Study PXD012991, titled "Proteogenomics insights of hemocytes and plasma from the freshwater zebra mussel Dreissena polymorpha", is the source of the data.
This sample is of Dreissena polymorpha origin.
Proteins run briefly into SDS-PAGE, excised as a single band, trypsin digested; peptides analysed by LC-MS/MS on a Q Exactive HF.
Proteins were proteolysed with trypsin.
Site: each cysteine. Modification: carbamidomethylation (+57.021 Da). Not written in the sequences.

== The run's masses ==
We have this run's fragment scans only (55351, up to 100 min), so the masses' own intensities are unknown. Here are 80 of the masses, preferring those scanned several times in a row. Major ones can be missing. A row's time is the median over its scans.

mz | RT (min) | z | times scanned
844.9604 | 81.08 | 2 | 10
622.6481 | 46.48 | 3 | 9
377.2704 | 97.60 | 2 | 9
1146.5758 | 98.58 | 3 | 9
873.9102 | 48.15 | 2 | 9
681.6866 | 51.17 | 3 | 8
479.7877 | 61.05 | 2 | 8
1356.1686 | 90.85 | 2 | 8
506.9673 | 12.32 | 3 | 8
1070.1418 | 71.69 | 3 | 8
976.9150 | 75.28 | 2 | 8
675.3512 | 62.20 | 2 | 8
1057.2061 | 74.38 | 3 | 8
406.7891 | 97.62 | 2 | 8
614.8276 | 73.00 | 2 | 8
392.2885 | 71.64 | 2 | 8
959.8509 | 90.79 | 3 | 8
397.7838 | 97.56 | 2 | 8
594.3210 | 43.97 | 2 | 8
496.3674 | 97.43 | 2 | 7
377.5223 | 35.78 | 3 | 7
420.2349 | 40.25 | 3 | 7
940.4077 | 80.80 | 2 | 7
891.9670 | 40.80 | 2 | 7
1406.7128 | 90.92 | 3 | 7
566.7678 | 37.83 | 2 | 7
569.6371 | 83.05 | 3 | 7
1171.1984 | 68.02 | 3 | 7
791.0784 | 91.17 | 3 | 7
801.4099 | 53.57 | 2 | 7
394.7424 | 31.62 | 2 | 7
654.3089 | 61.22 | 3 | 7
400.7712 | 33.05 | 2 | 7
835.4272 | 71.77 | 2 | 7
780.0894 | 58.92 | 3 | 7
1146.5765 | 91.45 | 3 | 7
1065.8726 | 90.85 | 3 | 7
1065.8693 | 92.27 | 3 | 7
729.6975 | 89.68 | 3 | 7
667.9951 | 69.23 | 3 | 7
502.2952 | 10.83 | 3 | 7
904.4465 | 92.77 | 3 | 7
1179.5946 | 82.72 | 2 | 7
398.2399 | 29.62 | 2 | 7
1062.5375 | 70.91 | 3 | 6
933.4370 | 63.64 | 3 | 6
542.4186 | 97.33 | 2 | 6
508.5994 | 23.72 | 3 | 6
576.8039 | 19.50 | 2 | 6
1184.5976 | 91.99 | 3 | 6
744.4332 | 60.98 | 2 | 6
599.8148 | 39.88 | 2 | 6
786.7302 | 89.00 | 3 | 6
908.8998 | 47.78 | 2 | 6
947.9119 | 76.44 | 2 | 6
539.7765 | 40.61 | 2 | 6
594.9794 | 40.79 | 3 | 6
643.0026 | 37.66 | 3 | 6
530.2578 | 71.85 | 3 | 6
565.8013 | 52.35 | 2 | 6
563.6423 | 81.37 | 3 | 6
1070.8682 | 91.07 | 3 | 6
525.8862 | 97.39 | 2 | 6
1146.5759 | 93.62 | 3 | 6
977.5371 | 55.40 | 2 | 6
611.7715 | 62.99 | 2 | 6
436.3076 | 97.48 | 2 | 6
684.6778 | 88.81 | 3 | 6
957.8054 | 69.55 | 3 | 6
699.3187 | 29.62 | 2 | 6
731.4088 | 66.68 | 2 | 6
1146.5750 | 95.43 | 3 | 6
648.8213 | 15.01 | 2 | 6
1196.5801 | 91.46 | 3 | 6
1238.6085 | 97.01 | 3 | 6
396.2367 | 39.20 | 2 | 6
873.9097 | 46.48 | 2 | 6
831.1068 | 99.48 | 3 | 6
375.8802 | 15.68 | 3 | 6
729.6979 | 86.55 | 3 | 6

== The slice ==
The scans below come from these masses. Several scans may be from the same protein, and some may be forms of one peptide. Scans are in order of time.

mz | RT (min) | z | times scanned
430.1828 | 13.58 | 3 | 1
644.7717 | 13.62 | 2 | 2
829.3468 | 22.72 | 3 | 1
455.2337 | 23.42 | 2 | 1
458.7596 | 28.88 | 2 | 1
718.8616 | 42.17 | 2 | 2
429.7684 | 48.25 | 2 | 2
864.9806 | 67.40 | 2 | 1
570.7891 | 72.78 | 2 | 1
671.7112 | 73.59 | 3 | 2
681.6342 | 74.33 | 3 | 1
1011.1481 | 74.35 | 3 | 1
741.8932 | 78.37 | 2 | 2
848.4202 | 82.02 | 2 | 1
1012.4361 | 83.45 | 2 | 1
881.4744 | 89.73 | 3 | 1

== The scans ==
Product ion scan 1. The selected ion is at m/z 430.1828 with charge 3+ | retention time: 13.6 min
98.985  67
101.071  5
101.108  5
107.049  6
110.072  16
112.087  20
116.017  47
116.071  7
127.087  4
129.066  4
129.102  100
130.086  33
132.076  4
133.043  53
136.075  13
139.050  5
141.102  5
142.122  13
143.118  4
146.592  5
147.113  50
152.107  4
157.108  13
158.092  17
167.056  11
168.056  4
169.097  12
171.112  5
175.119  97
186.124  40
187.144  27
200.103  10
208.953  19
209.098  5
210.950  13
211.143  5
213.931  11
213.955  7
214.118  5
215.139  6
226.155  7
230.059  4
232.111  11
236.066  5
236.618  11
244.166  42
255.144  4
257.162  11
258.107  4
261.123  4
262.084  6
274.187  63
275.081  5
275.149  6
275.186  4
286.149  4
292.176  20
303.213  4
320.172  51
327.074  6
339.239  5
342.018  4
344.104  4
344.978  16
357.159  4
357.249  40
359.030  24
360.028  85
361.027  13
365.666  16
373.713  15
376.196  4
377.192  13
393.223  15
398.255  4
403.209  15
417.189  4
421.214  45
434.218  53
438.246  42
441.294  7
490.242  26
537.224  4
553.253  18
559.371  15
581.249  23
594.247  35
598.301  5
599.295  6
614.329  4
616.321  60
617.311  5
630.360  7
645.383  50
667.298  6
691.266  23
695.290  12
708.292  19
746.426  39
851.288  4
Possible identities:
- RYTCNCCVR (99%)
From: DUF4773 domain-containing protein (DPMN_036378, A0A9D4RLE8)
Peak identities:
* 112.087 = imm. R-NH3
* 133.043 = imm. C(cam)
* 136.075 = imm. Y
* 157.108 = y1-H2O
* 158.092 = y1-NH3
* 175.119 = y1
* 209.098 = y3-NH3++
* 257.162 = y2-NH3
* 274.187 = y2
* 292.176 = a2
* 320.172 = b2
* 393.223 = a3
* 403.209 = b3-H2O
* 417.189 = y3-NH3
* 421.214 = b3
* 434.218 = y3
* 553.253 = a4
* 581.249 = b4
* 594.247 = y4
* 667.298 = a5
* 691.266 = y5-NH3
* 695.290 = b5
* 708.292 = y5
* 851.288 = y6-NH3

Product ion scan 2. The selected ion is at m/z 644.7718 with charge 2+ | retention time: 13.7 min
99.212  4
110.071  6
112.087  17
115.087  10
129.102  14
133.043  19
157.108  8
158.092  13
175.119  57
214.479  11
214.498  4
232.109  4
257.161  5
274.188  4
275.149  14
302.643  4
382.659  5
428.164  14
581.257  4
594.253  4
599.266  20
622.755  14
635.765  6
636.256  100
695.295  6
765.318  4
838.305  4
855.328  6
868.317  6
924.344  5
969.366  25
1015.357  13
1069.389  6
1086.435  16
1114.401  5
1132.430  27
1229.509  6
The same neutral mass as scan 1, in a different charge state and at about the same time. Shared peaks include scan 1's b4, b5, y1, y2 and y4.
Possible identities:
- RYTCNCCVR (99%)
From: DUF4773 domain-containing protein (DPMN_036378, A0A9D4RLE8)
Peak identities:
* 112.087 = imm. R-NH3
* 133.043 = imm. C(cam)
* 157.108 = y1-H2O
* 158.092 = y1-NH3
* 175.119 = y1
* 257.161 = y2-NH3
* 274.188 = y2
* 428.164 = b6++
* 581.257 = b4
* 594.253 = y4
* 635.765 = parent-H2O++
* 636.256 = parent-NH3++
* 695.295 = b5
* 838.305 = b6-NH3
* 855.328 = b6
* 868.317 = y6
* 969.366 = y7
* 1015.357 = b7
* 1086.435 = a8
* 1114.401 = b8
* 1132.430 = y8

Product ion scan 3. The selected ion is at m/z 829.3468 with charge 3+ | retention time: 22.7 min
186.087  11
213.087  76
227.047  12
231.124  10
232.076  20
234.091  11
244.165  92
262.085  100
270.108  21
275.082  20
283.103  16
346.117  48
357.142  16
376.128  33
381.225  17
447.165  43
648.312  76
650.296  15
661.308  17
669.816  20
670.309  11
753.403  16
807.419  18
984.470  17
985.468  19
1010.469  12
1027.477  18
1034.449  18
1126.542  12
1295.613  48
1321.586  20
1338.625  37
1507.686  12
Possible identities: no peptide assigned

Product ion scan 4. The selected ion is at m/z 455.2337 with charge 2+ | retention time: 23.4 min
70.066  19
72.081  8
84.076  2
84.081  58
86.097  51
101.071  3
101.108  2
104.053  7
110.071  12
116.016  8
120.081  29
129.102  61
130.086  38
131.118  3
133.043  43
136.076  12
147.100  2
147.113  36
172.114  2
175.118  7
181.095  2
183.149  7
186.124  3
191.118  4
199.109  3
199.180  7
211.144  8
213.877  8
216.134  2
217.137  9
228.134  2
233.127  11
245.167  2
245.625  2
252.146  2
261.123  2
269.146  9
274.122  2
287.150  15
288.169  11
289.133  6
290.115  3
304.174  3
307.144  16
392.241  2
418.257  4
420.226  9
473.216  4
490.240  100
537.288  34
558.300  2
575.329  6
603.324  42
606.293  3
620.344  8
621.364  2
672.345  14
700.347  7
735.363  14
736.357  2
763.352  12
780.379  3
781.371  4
Possible identities:
- FRADLCK (98%)
From: Lipoxygenase domain-containing protein (DPMN_013206, A0A9D4S276)
Peak identities:
* 84.081 = imm. K-NH3
* 86.097 = imm. L/I
* 101.108 = imm. K
* 120.081 = imm. F
* 129.102 = y1-H2O
* 130.086 = y1-NH3
* 133.043 = imm. C(cam)
* 147.113 = y1
* 245.625 = b4++
* 274.122 = int(LC)
* 287.150 = b2-NH3
* 289.133 = y2-H2O
* 290.115 = y2-NH3
* 304.174 = b2
* 307.144 = y2
* 420.226 = y3
* 473.216 = b4-NH3
* 490.240 = b4
* 575.329 = a5
* 603.324 = b5
* 606.293 = y5
* 735.363 = a6
* 763.352 = b6

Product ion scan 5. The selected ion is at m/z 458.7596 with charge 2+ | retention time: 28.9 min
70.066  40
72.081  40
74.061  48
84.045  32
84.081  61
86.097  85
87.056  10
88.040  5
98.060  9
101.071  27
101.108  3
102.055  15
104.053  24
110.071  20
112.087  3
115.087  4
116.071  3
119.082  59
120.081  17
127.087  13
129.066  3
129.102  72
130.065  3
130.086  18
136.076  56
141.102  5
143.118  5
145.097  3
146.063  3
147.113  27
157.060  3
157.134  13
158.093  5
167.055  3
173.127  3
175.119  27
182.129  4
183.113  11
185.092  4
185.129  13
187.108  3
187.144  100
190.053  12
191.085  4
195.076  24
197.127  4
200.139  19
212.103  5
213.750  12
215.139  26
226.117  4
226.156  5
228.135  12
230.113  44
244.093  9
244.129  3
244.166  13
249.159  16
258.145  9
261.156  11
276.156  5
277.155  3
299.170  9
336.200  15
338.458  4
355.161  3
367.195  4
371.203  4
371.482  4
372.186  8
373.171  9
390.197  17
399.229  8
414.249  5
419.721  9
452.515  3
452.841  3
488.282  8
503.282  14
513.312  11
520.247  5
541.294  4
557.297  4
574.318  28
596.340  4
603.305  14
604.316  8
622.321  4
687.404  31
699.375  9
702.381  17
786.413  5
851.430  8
Possible identities:
- TQLALNEK (99%)
From: Eukaryotic translation initiation factor 3 subunit F (DPMN_113388, A0A9D4KHF3)
Peak identities:
* 74.061 = a1
* 84.045 = imm. E-H2O
* 84.081 = imm. K-NH3
* 86.097 = imm. L/I
* 87.056 = imm. N
* 101.071 = imm. Q
* 101.108 = imm. K
* 102.055 = imm. E
* 129.102 = y1-H2O
* 130.086 = y1-NH3
* 147.113 = y1
* 212.103 = b2-H2O
* 230.113 = b2
* 258.145 = y2-H2O
* 276.156 = y2
* 299.170 = int(ALN)
* 372.186 = y3-H2O
* 373.171 = y3-NH3
* 390.197 = y3
* 399.229 = y7-H2O++
* 503.282 = y4
* 557.297 = y5-NH3
* 574.318 = y5
* 687.404 = y6

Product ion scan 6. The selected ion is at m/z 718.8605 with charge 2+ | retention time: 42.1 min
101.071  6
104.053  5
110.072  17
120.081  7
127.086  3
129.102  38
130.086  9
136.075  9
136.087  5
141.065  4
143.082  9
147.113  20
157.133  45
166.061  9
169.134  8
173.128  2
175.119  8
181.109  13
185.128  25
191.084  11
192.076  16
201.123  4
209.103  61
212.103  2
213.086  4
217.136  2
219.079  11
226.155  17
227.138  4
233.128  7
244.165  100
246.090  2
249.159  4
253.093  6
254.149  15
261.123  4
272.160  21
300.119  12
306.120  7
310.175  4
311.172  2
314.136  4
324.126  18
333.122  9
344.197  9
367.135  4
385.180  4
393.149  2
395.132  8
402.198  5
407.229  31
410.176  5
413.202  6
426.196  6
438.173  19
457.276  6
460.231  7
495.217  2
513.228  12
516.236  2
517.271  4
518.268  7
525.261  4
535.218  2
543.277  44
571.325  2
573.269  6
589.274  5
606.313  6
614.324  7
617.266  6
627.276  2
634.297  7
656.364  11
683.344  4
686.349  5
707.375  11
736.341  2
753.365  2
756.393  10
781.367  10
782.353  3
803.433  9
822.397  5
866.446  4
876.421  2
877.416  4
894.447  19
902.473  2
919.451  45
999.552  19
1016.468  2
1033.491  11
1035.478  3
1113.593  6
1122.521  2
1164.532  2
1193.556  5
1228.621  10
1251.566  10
Possible identities:
- AHDNPVFLPSDPK (99%)
From: Lipoxygenase domain-containing protein (DPMN_013206, A0A9D4S276)
Peak identities:
* 110.072 = imm. H
* 120.081 = imm. F
* 129.102 = y1-H2O
* 130.086 = y1-NH3
* 147.113 = y1
* 181.109 = a2
* 209.103 = b2
* 212.103 = int(NP)
* 213.086 = int(DP)
* 226.155 = y2-H2O
* 227.138 = y2-NH3
* 244.165 = y2
* 253.093 = int(HD)
* 300.119 = int(PSD)
* 306.120 = b3-H2O
* 311.172 = int(NPV)
* 324.126 = b3
* 344.197 = int(PVF)
* 367.135 = int(HDN)
* 410.176 = a4
* 413.202 = int(LPSD)
* 426.196 = int(DNPV)
* 438.173 = b4
* 525.261 = y5-H2O
* 543.277 = y5
* 617.266 = b6-NH3
* 634.297 = b6
* 656.364 = y6
* 683.344 = y12++
* 753.365 = a7
* 781.367 = b7
* 803.433 = y7
* 866.446 = a8
* 877.416 = b8-NH3
* 894.447 = b8
* 999.552 = y9
* 1113.593 = y10
* 1193.556 = b11
* 1228.621 = y11

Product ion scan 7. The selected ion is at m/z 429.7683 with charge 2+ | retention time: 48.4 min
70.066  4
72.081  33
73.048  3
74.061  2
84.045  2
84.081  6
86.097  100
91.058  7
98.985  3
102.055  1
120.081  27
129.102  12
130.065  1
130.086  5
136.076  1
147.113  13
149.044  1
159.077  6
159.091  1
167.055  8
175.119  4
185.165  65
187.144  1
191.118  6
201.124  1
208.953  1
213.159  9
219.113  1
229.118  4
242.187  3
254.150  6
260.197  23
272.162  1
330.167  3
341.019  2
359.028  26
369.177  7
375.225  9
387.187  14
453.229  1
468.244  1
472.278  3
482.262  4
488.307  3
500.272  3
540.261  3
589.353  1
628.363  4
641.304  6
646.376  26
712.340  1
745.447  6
Possible identities:
- LVGTIDLK (99%)
From: DUF4773 domain-containing protein (DPMN_036378, A0A9D4RLE8)
Peak identities:
* 72.081 = imm. V
* 74.061 = imm. T
* 84.081 = imm. K-NH3
* 86.097 = imm. L/I
* 129.102 = y1-H2O
* 130.086 = y1-NH3
* 147.113 = y1
* 159.077 = int(GT)
* 185.165 = a2
* 201.124 = int(ID-CO)
* 213.159 = b2
* 229.118 = int(ID)
* 242.187 = a3
* 254.150 = int(GTI-H2O)
* 260.197 = y2
* 272.162 = int(GTI)
* 330.167 = int(TID)
* 375.225 = y3
* 387.187 = int(GTID)
* 488.307 = y4
* 589.353 = y5
* 628.363 = y6-H2O
* 646.376 = y6
* 745.447 = y7

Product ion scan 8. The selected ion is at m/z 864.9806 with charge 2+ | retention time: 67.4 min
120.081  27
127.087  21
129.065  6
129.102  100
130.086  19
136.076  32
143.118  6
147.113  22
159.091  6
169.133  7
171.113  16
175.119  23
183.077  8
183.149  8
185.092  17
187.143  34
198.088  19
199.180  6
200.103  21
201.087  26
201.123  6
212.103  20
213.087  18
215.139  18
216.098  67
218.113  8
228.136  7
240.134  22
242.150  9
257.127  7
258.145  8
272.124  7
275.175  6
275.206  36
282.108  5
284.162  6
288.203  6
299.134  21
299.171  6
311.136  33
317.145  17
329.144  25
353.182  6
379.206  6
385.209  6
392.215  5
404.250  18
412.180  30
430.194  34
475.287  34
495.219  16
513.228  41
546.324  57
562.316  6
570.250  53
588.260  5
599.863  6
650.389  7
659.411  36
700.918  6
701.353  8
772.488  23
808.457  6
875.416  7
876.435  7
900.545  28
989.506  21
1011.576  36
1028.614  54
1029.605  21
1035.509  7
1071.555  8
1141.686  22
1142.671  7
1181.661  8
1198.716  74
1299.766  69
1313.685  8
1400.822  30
Possible identities:
- [Acetyl]-ASQTTGIQQLLAAEKK (99%)
From: V-type proton ATPase subunit G (DPMN_153134, A0A9D4FIW9)
Peak identities:
* 129.102 = y1-H2O
* 130.086 = y1-NH3
* 143.118 = int(GI-CO)
* 147.113 = y1
* 171.113 = int(GI)
* 183.077 = b2-H2O
* 198.088 = int(SQ-H2O)
* 201.087 = b2
* 216.098 = int(SQ)
* 240.134 = int(EK-H2O)
* 242.150 = int(IQ)
* 257.127 = int(QQ)
* 258.145 = int(EK)
* 272.124 = int(AAE)
* 275.206 = y2
* 299.134 = int(SQT-H2O)
* 299.171 = int(GIQ)
* 311.136 = b3-H2O
* 317.145 = int(SQT)
* 329.144 = b3
* 385.209 = int(LAAE)
* 404.250 = y3
* 412.180 = b4-H2O
* 430.194 = b4
* 475.287 = y4
* 513.228 = b5-H2O
* 546.324 = y5
* 570.250 = b6-H2O
* 588.260 = b6
* 599.863 = y11++
* 650.389 = y12++
* 659.411 = y6
* 700.918 = y13++
* 701.353 = b7
* 772.488 = y7
* 808.457 = y15++
* 900.545 = y8
* 1011.576 = y9-NH3
* 1028.614 = y9
* 1141.686 = y10
* 1198.716 = y11
* 1299.766 = y12
* 1400.822 = y13

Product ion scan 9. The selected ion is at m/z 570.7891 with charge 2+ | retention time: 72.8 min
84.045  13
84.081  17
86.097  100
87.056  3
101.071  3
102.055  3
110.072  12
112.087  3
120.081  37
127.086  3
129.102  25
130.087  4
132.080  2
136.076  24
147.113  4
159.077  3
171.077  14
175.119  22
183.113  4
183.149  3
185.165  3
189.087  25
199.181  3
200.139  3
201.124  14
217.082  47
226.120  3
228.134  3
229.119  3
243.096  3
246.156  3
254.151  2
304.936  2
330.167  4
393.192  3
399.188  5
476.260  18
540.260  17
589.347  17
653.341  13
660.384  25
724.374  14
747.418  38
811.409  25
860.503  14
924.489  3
Possible identities:
- TDLSALFM[Oxidation]AR (99%)
From: Gelsolin-like domain-containing protein (DPMN_047657, A0A9D4D986)
Peak identities:
* 86.097 = imm. L/I
* 112.087 = imm. R-NH3
* 120.081 = imm. F
* 159.077 = int(SA)
* 175.119 = y1
* 183.113 = int(LS-H2O)
* 189.087 = a2
* 201.124 = int(LS)
* 217.082 = b2
* 229.119 = int(DL)
* 246.156 = y2
* 330.167 = b3
* 393.192 = y3
* 399.188 = b4-H2O
* 476.260 = y4-CH4SO
* 540.260 = y4
* 589.347 = y5-CH4SO
* 653.341 = y5
* 660.384 = y6-CH4SO
* 724.374 = y6
* 747.418 = y7-CH4SO
* 811.409 = y7
* 860.503 = y8-CH4SO
* 924.489 = y8

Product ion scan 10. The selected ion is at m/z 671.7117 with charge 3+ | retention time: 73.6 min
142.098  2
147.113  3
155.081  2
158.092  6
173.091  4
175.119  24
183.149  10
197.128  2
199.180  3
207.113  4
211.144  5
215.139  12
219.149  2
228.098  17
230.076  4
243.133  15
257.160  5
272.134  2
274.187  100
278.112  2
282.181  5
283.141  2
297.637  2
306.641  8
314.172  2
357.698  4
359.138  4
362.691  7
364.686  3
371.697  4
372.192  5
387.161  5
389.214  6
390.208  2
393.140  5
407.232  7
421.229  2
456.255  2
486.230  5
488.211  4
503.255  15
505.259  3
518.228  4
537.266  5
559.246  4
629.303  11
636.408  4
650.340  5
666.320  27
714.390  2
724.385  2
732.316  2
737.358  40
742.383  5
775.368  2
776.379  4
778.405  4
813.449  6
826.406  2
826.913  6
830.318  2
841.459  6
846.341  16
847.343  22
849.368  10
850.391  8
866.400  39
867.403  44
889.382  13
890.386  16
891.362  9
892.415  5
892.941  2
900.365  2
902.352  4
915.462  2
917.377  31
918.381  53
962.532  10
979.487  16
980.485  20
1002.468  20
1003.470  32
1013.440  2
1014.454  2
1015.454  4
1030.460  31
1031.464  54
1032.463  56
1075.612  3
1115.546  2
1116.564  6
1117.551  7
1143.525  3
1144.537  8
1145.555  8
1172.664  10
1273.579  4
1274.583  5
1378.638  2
Possible identities:
- RN[Deamidated]DNKIVPIAIQLFQDK (40%)
From: Lipoxygenase domain-containing protein (DPMN_013206, A0A9D4S276), if the peptide is right
Peak identities:
* 147.113 = y1
* 272.134 = b2
* 306.641 = b5-NH3++
* 362.691 = b6-H2O++
* 371.697 = b6++
* 372.192 = y3-H2O
* 387.161 = b3
* 421.229 = b7++
* 537.266 = y4
* 629.303 = b5
* 714.390 = a6
* 742.383 = b6
* 778.405 = y6
* 841.459 = b7
* 962.532 = y8
* 1075.612 = y9
* 1172.664 = y10

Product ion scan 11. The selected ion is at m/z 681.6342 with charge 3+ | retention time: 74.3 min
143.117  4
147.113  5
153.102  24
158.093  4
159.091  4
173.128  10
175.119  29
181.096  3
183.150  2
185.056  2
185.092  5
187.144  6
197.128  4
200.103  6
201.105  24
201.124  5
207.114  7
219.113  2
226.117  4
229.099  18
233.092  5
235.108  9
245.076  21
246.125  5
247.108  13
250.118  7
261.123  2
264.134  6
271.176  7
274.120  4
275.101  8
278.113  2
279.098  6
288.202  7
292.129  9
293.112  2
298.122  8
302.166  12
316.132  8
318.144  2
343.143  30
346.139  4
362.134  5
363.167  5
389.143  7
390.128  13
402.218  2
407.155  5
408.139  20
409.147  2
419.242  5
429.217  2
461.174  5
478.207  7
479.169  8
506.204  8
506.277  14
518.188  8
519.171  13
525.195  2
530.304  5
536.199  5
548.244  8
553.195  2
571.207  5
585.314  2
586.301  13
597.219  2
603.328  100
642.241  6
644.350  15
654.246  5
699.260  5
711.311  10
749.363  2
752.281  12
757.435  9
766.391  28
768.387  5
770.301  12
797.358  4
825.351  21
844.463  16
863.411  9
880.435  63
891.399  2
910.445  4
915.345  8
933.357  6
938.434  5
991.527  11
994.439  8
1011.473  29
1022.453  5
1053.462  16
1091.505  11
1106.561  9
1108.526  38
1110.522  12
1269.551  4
Possible identities:
- QYDEYAYPMNYPSMLR with an M+2 precursor (99%)
From: Lipoxygenase domain-containing protein (DPMN_013206, A0A9D4S276)
Peak identities:
* 158.093 = y1-NH3
* 175.119 = y1
* 185.092 = int(PS)
* 201.105 = int(PM-CO)
* 207.114 = int(YA-CO)
* 229.099 = int(PM)
* 235.108 = int(YA)
* 245.076 = int(DE)
* 250.118 = int(NY-CO)
* 261.123 = int(YP)
* 264.134 = a2
* 271.176 = y2-NH3
* 274.120 = b2-H2O
* 275.101 = b2-NH3
* 278.113 = int(NY)
* 279.098 = int(YD)
* 288.202 = y2
* 292.129 = b2
* 293.112 = int(EY)
* 298.122 = int(PSM-H2O)
* 302.166 = y5++
* 316.132 = int(PSM)
* 343.143 = int(PMN)
* 389.143 = b3-H2O
* 390.128 = b3-NH3
* 402.218 = y3-NH3
* 407.155 = b3
* 408.139 = int(YDE)
* 419.242 = y3
* 429.217 = int(PSML)
* 506.204 = int(YPMN)
* 506.277 = y4
* 518.188 = b4-H2O
* 519.171 = b4-NH3
* 536.199 = b4
* 571.207 = int(YDEY)
* 585.314 = y5-H2O
* 586.301 = y5-NH3
* 603.328 = y5
* 699.260 = b5
* 749.363 = y6-NH3
* 752.281 = b6-H2O
* 766.391 = y6
* 770.301 = b6
* 863.411 = y7-NH3
* 880.435 = y7
* 915.345 = b7-H2O
* 933.357 = b7
* 994.439 = y8-NH3
* 1011.473 = y8
* 1091.505 = y9-NH3
* 1108.526 = y9

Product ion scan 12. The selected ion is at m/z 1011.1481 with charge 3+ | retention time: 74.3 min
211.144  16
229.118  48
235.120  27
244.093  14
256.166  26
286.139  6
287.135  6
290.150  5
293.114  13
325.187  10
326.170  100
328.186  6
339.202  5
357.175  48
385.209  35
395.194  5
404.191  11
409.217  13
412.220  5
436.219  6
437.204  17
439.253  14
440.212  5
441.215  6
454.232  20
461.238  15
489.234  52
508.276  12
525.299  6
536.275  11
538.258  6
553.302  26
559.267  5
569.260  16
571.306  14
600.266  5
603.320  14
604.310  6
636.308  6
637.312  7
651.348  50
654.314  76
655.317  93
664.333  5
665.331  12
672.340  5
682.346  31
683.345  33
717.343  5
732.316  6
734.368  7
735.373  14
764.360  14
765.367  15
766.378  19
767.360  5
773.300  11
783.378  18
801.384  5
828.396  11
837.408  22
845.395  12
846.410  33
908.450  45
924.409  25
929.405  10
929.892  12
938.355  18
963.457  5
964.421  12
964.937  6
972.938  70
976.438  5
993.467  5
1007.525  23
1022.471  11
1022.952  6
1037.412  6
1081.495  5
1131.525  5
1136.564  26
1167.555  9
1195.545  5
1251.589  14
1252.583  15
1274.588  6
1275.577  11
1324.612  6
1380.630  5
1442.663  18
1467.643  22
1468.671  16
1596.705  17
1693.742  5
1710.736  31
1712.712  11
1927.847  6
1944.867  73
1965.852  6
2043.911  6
Possible identities:
- GVVEVTNAFAVPHNESEDEVAADLEYAR (99%)
From: Eukaryotic translation initiation factor 3 subunit F (DPMN_113388, A0A9D4KHF3)
Peak identities:
* 229.118 = int(VE)
* 235.120 = int(PH)
* 244.093 = int(NE)
* 256.166 = b3
* 287.135 = int(TNA)
* 290.150 = int(AFA)
* 293.114 = int(EY)
* 328.186 = int(VVE)
* 357.175 = int(VAAD)
* 385.209 = b4
* 404.191 = int(NAFA)
* 409.217 = y3
* 538.258 = y4
* 651.348 = y5
* 682.346 = b7-NH3
* 766.378 = y6
* 837.408 = y7
* 908.450 = y8
* 924.409 = y16++
* 964.421 = y17-NH3++
* 972.938 = y17++
* 1007.525 = y9
* 1022.471 = y18++
* 1131.525 = y20++
* 1136.564 = y10
* 1251.589 = y11
* 1252.583 = y11 iso1
* 1274.588 = y23++
* 1380.630 = y12
* 1467.643 = y13
* 1596.705 = y14
* 1693.742 = y15-NH3
* 1710.736 = y15
* 1927.847 = y17-NH3
* 1944.867 = y17
* 2043.911 = y18

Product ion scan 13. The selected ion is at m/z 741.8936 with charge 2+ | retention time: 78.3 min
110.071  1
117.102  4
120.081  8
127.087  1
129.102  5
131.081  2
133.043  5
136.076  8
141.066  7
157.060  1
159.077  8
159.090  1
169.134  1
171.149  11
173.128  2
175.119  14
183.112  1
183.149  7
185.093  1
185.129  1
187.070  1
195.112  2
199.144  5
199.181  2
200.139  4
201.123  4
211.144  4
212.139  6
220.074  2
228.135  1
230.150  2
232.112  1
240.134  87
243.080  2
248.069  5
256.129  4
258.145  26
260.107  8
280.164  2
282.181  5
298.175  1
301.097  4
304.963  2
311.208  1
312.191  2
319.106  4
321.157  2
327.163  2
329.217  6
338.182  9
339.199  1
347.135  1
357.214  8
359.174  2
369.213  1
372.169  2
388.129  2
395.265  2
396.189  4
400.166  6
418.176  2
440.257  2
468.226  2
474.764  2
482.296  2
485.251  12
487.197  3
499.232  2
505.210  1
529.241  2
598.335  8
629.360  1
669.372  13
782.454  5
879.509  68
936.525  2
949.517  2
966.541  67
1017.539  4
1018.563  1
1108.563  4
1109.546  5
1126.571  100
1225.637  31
Possible identities:
- GTVVCSPIALFYR (99%)
From: Lipoxygenase domain-containing protein (DPMN_013206, A0A9D4S276)
Peak identities:
* 120.081 = imm. F
* 131.081 = a2
* 133.043 = imm. C(cam)
* 136.076 = imm. Y
* 141.066 = b2-H2O
* 159.077 = b2
* 171.149 = int(VV-CO)
* 173.128 = int(TV-CO)
* 175.119 = y1
* 183.112 = int(TV-H2O)
* 183.149 = int(PI-CO)
* 185.093 = int(SP)
* 185.129 = int(IA)
* 199.144 = int(VV)
* 201.123 = int(TV)
* 211.144 = int(PI)
* 220.074 = int(CS-CO)
* 230.150 = a3
* 232.112 = int(VC-CO)
* 240.134 = b3-H2O
* 248.069 = int(CS)
* 258.145 = b3
* 260.107 = int(VC)
* 280.164 = int(SPI-H2O)
* 282.181 = int(PIA)
* 298.175 = int(SPI)
* 321.157 = y2-NH3
* 329.217 = a4
* 338.182 = y2
* 339.199 = b4-H2O
* 357.214 = b4
* 359.174 = int(VVC)
* 369.213 = int(SPIA)
* 395.265 = int(PIAL)
* 440.257 = y7++
* 468.226 = y3-NH3
* 474.764 = y8-H2O++
* 485.251 = y3
* 499.232 = b5-H2O
* 598.335 = y4
* 669.372 = y5
* 782.454 = y6
* 879.509 = y7
* 949.517 = y8-NH3
* 966.541 = y8
* 1108.563 = y9-H2O
* 1109.546 = y9-NH3
* 1126.571 = y9
* 1225.637 = y10

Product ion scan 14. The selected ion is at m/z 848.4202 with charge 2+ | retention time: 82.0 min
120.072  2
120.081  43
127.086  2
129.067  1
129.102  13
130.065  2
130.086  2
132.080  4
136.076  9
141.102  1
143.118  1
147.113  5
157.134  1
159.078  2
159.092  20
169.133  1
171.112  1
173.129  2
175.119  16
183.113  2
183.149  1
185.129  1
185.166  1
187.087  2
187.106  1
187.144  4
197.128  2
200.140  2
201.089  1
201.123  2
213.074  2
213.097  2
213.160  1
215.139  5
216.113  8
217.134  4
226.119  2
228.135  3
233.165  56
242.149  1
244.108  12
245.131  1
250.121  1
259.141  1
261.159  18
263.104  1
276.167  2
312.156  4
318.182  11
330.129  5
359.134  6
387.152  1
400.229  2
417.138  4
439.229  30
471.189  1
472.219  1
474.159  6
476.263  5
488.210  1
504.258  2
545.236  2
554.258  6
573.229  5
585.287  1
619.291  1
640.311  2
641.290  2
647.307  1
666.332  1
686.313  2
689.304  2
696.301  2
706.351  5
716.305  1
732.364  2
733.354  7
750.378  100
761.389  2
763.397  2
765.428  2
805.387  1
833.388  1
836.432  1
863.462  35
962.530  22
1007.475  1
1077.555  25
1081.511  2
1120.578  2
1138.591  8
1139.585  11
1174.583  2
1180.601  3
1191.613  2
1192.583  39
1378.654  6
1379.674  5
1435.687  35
Possible identities:
- FIGWDDVIPVDYTR (99%)
From: Gelsolin-like domain-containing protein (DPMN_047657, A0A9D4D986)
Peak identities:
* 120.081 = imm. F
* 136.076 = imm. Y
* 143.118 = int(IG-CO)
* 159.092 = imm. W
* 169.133 = int(PV-CO)
* 171.112 = int(IG)
* 175.119 = y1
* 185.166 = int(VI-CO)
* 197.128 = int(PV)
* 213.160 = int(VI)
* 216.113 = int(GW-CO)
* 233.165 = a2
* 244.108 = int(GW)
* 259.141 = y2-NH3
* 261.159 = b2
* 276.167 = y2
* 312.156 = int(PVD)
* 318.182 = b3
* 330.129 = int(DDV)
* 359.134 = int(GWD)
* 417.138 = int(WDD)
* 439.229 = y3
* 472.219 = int(IGWD)
* 474.159 = int(GWDD)
* 476.263 = a4
* 504.258 = b4
* 554.258 = y4
* 619.291 = b5
* 716.305 = b6-H2O
* 732.364 = y6-H2O
* 733.354 = y6-NH3
* 750.378 = y6
* 805.387 = a7
* 833.388 = b7
* 863.462 = y7
* 962.530 = y8
* 1077.555 = y9
* 1174.583 = y10-H2O
* 1192.583 = y10
* 1378.654 = y11
* 1435.687 = y12

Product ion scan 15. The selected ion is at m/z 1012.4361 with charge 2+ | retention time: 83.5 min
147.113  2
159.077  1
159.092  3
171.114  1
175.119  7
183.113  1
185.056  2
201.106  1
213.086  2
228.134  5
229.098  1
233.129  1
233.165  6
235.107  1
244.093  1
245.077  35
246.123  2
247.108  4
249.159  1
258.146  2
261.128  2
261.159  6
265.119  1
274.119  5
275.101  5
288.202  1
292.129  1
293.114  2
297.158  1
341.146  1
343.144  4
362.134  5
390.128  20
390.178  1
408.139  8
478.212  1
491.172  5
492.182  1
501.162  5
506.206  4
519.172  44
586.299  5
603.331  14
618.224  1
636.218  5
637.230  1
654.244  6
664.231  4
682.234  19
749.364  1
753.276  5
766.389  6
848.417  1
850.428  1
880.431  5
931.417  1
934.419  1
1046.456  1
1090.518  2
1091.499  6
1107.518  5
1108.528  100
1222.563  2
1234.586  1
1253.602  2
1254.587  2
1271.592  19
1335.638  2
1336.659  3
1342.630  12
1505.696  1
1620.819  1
Possible identities:
- [Gln->pyro-Glu]-QYDEYAYPMNYPSMLR (99%)
From: Lipoxygenase domain-containing protein (DPMN_013206, A0A9D4S276)
Peak identities:
* 175.119 = y1
* 201.106 = int(PM-CO)
* 229.098 = int(PM)
* 235.107 = int(YA)
* 245.077 = int(DE)
* 247.108 = a2
* 265.119 = int(EY-CO)
* 275.101 = b2
* 288.202 = y2
* 293.114 = int(EY)
* 343.144 = int(PMN)
* 362.134 = a3
* 390.128 = b3
* 408.139 = int(YDE)
* 501.162 = b4-H2O
* 506.206 = int(YPMN)
* 519.172 = b4
* 586.299 = y5-NH3
* 603.331 = y5
* 654.244 = a5
* 664.231 = b5-H2O
* 682.234 = b5
* 749.364 = y6-NH3
* 753.276 = b6
* 766.389 = y6
* 880.431 = y7
* 1090.518 = y9-H2O
* 1091.499 = y9-NH3
* 1108.528 = y9
* 1271.592 = y10
* 1342.630 = y11
* 1505.696 = y12

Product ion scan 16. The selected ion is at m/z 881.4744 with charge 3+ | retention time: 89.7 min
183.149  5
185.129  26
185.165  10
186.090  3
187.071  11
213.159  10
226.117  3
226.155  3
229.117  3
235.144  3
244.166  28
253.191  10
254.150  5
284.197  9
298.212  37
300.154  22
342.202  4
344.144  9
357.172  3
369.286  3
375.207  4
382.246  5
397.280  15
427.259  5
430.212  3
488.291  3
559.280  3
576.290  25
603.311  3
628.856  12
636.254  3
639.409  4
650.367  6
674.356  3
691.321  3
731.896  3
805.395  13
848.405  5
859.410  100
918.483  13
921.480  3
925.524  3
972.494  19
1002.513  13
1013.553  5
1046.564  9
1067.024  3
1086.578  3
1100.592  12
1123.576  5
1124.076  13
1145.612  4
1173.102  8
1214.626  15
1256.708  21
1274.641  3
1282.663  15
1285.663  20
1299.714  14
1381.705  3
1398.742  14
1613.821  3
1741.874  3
Possible identities:
- LAIVLEYVEDVLANKIPADNVMGR (90%)
From: Eukaryotic translation initiation factor 3 subunit F (DPMN_113388, A0A9D4KHF3)
Peak identities:
* 185.129 = b2
* 185.165 = int(IV-CO)
* 187.071 = int(AD)
* 213.159 = int(IV)
* 229.117 = int(VE)
* 284.197 = int(AIV)
* 298.212 = b3
* 342.202 = int(VLE)
* 344.144 = int(VED)
* 369.286 = a4
* 397.280 = b4
* 430.212 = y8++
* 576.290 = y5
* 639.409 = b6
* 691.321 = y6
* 859.410 = y8
* 972.494 = y9
* 1002.513 = y18++
* 1067.024 = y19++
* 1100.592 = y10
* 1123.576 = y20++
* 1145.612 = b10
* 1173.102 = y21++
* 1214.626 = y11
* 1285.663 = y12
* 1381.705 = y13-NH3
* 1398.742 = y13
* 1741.874 = y16

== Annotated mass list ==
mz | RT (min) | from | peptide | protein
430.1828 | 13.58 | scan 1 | RYTCNCCVR | DUF4773 domain-containing protein (A0A9D4RLE8)
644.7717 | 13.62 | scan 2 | RYTCNCCVR | DUF4773 domain-containing protein (A0A9D4RLE8)
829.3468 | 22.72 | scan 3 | no label | -
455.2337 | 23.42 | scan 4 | FRADLCK | Lipoxygenase domain-containing protein (A0A9D4S276)
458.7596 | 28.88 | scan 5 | TQLALNEK | Eukaryotic translation initiation factor 3 subunit F (A0A9D4KHF3)
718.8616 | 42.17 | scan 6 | AHDNPVFLPSDPK | Lipoxygenase domain-containing protein (A0A9D4S276)
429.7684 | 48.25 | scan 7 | LVGTIDLK | DUF4773 domain-containing protein (A0A9D4RLE8)
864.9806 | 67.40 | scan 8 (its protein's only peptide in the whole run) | [Acetyl]-ASQTTGIQQLLAAEKK | V-type proton ATPase subunit G (A0A9D4FIW9) (rests on one peptide)
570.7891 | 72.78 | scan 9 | TDLSALFM[Oxidation]AR | Gelsolin-like domain-containing protein (A0A9D4D986)
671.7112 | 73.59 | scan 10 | RN[Deamidated]DNKIVPIAIQLFQDK (only a guess) | Lipoxygenase domain-containing protein (A0A9D4S276), if the peptide is right
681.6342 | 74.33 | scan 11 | QYDEYAYPMNYPSMLR with an M+2 precursor | Lipoxygenase domain-containing protein (A0A9D4S276)
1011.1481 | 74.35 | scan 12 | GVVEVTNAFAVPHNESEDEVAADLEYAR | Eukaryotic translation initiation factor 3 subunit F (A0A9D4KHF3)
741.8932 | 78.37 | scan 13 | GTVVCSPIALFYR | Lipoxygenase domain-containing protein (A0A9D4S276)
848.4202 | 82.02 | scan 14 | FIGWDDVIPVDYTR | Gelsolin-like domain-containing protein (A0A9D4D986)
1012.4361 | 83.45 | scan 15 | [Gln->pyro-Glu]-QYDEYAYPMNYPSMLR | Lipoxygenase domain-containing protein (A0A9D4S276)
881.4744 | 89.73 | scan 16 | LAIVLEYVEDVLANKIPADNVMGR | Eukaryotic translation initiation factor 3 subunit F (A0A9D4KHF3)

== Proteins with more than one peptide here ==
- Scans 1, 2 and 7: 2 peptides of DUF4773 domain-containing protein (DPMN_036378, A0A9D4RLE8). These scans cover residues 100-108 and 194-201 of its 267 residues.
- Scans 4, 6, 11, 13 and 15: 4 peptides of Lipoxygenase domain-containing protein (DPMN_013206, A0A9D4S276). These scans cover residues 232-244, 262-274, 492-507 and 571-577 of its 607 residues. Scan 10 may belong here too.
- Scans 5, 12 and 16: 3 peptides of Eukaryotic translation initiation factor 3 subunit F (DPMN_113388, A0A9D4KHF3). These scans cover residues 42-69, 198-221 and 261-268 of its 273 residues.
- Scans 9 and 14: 2 peptides of Gelsolin-like domain-containing protein (DPMN_047657, A0A9D4D986). These scans cover residues 230-243 and 266-275 of its 512 residues.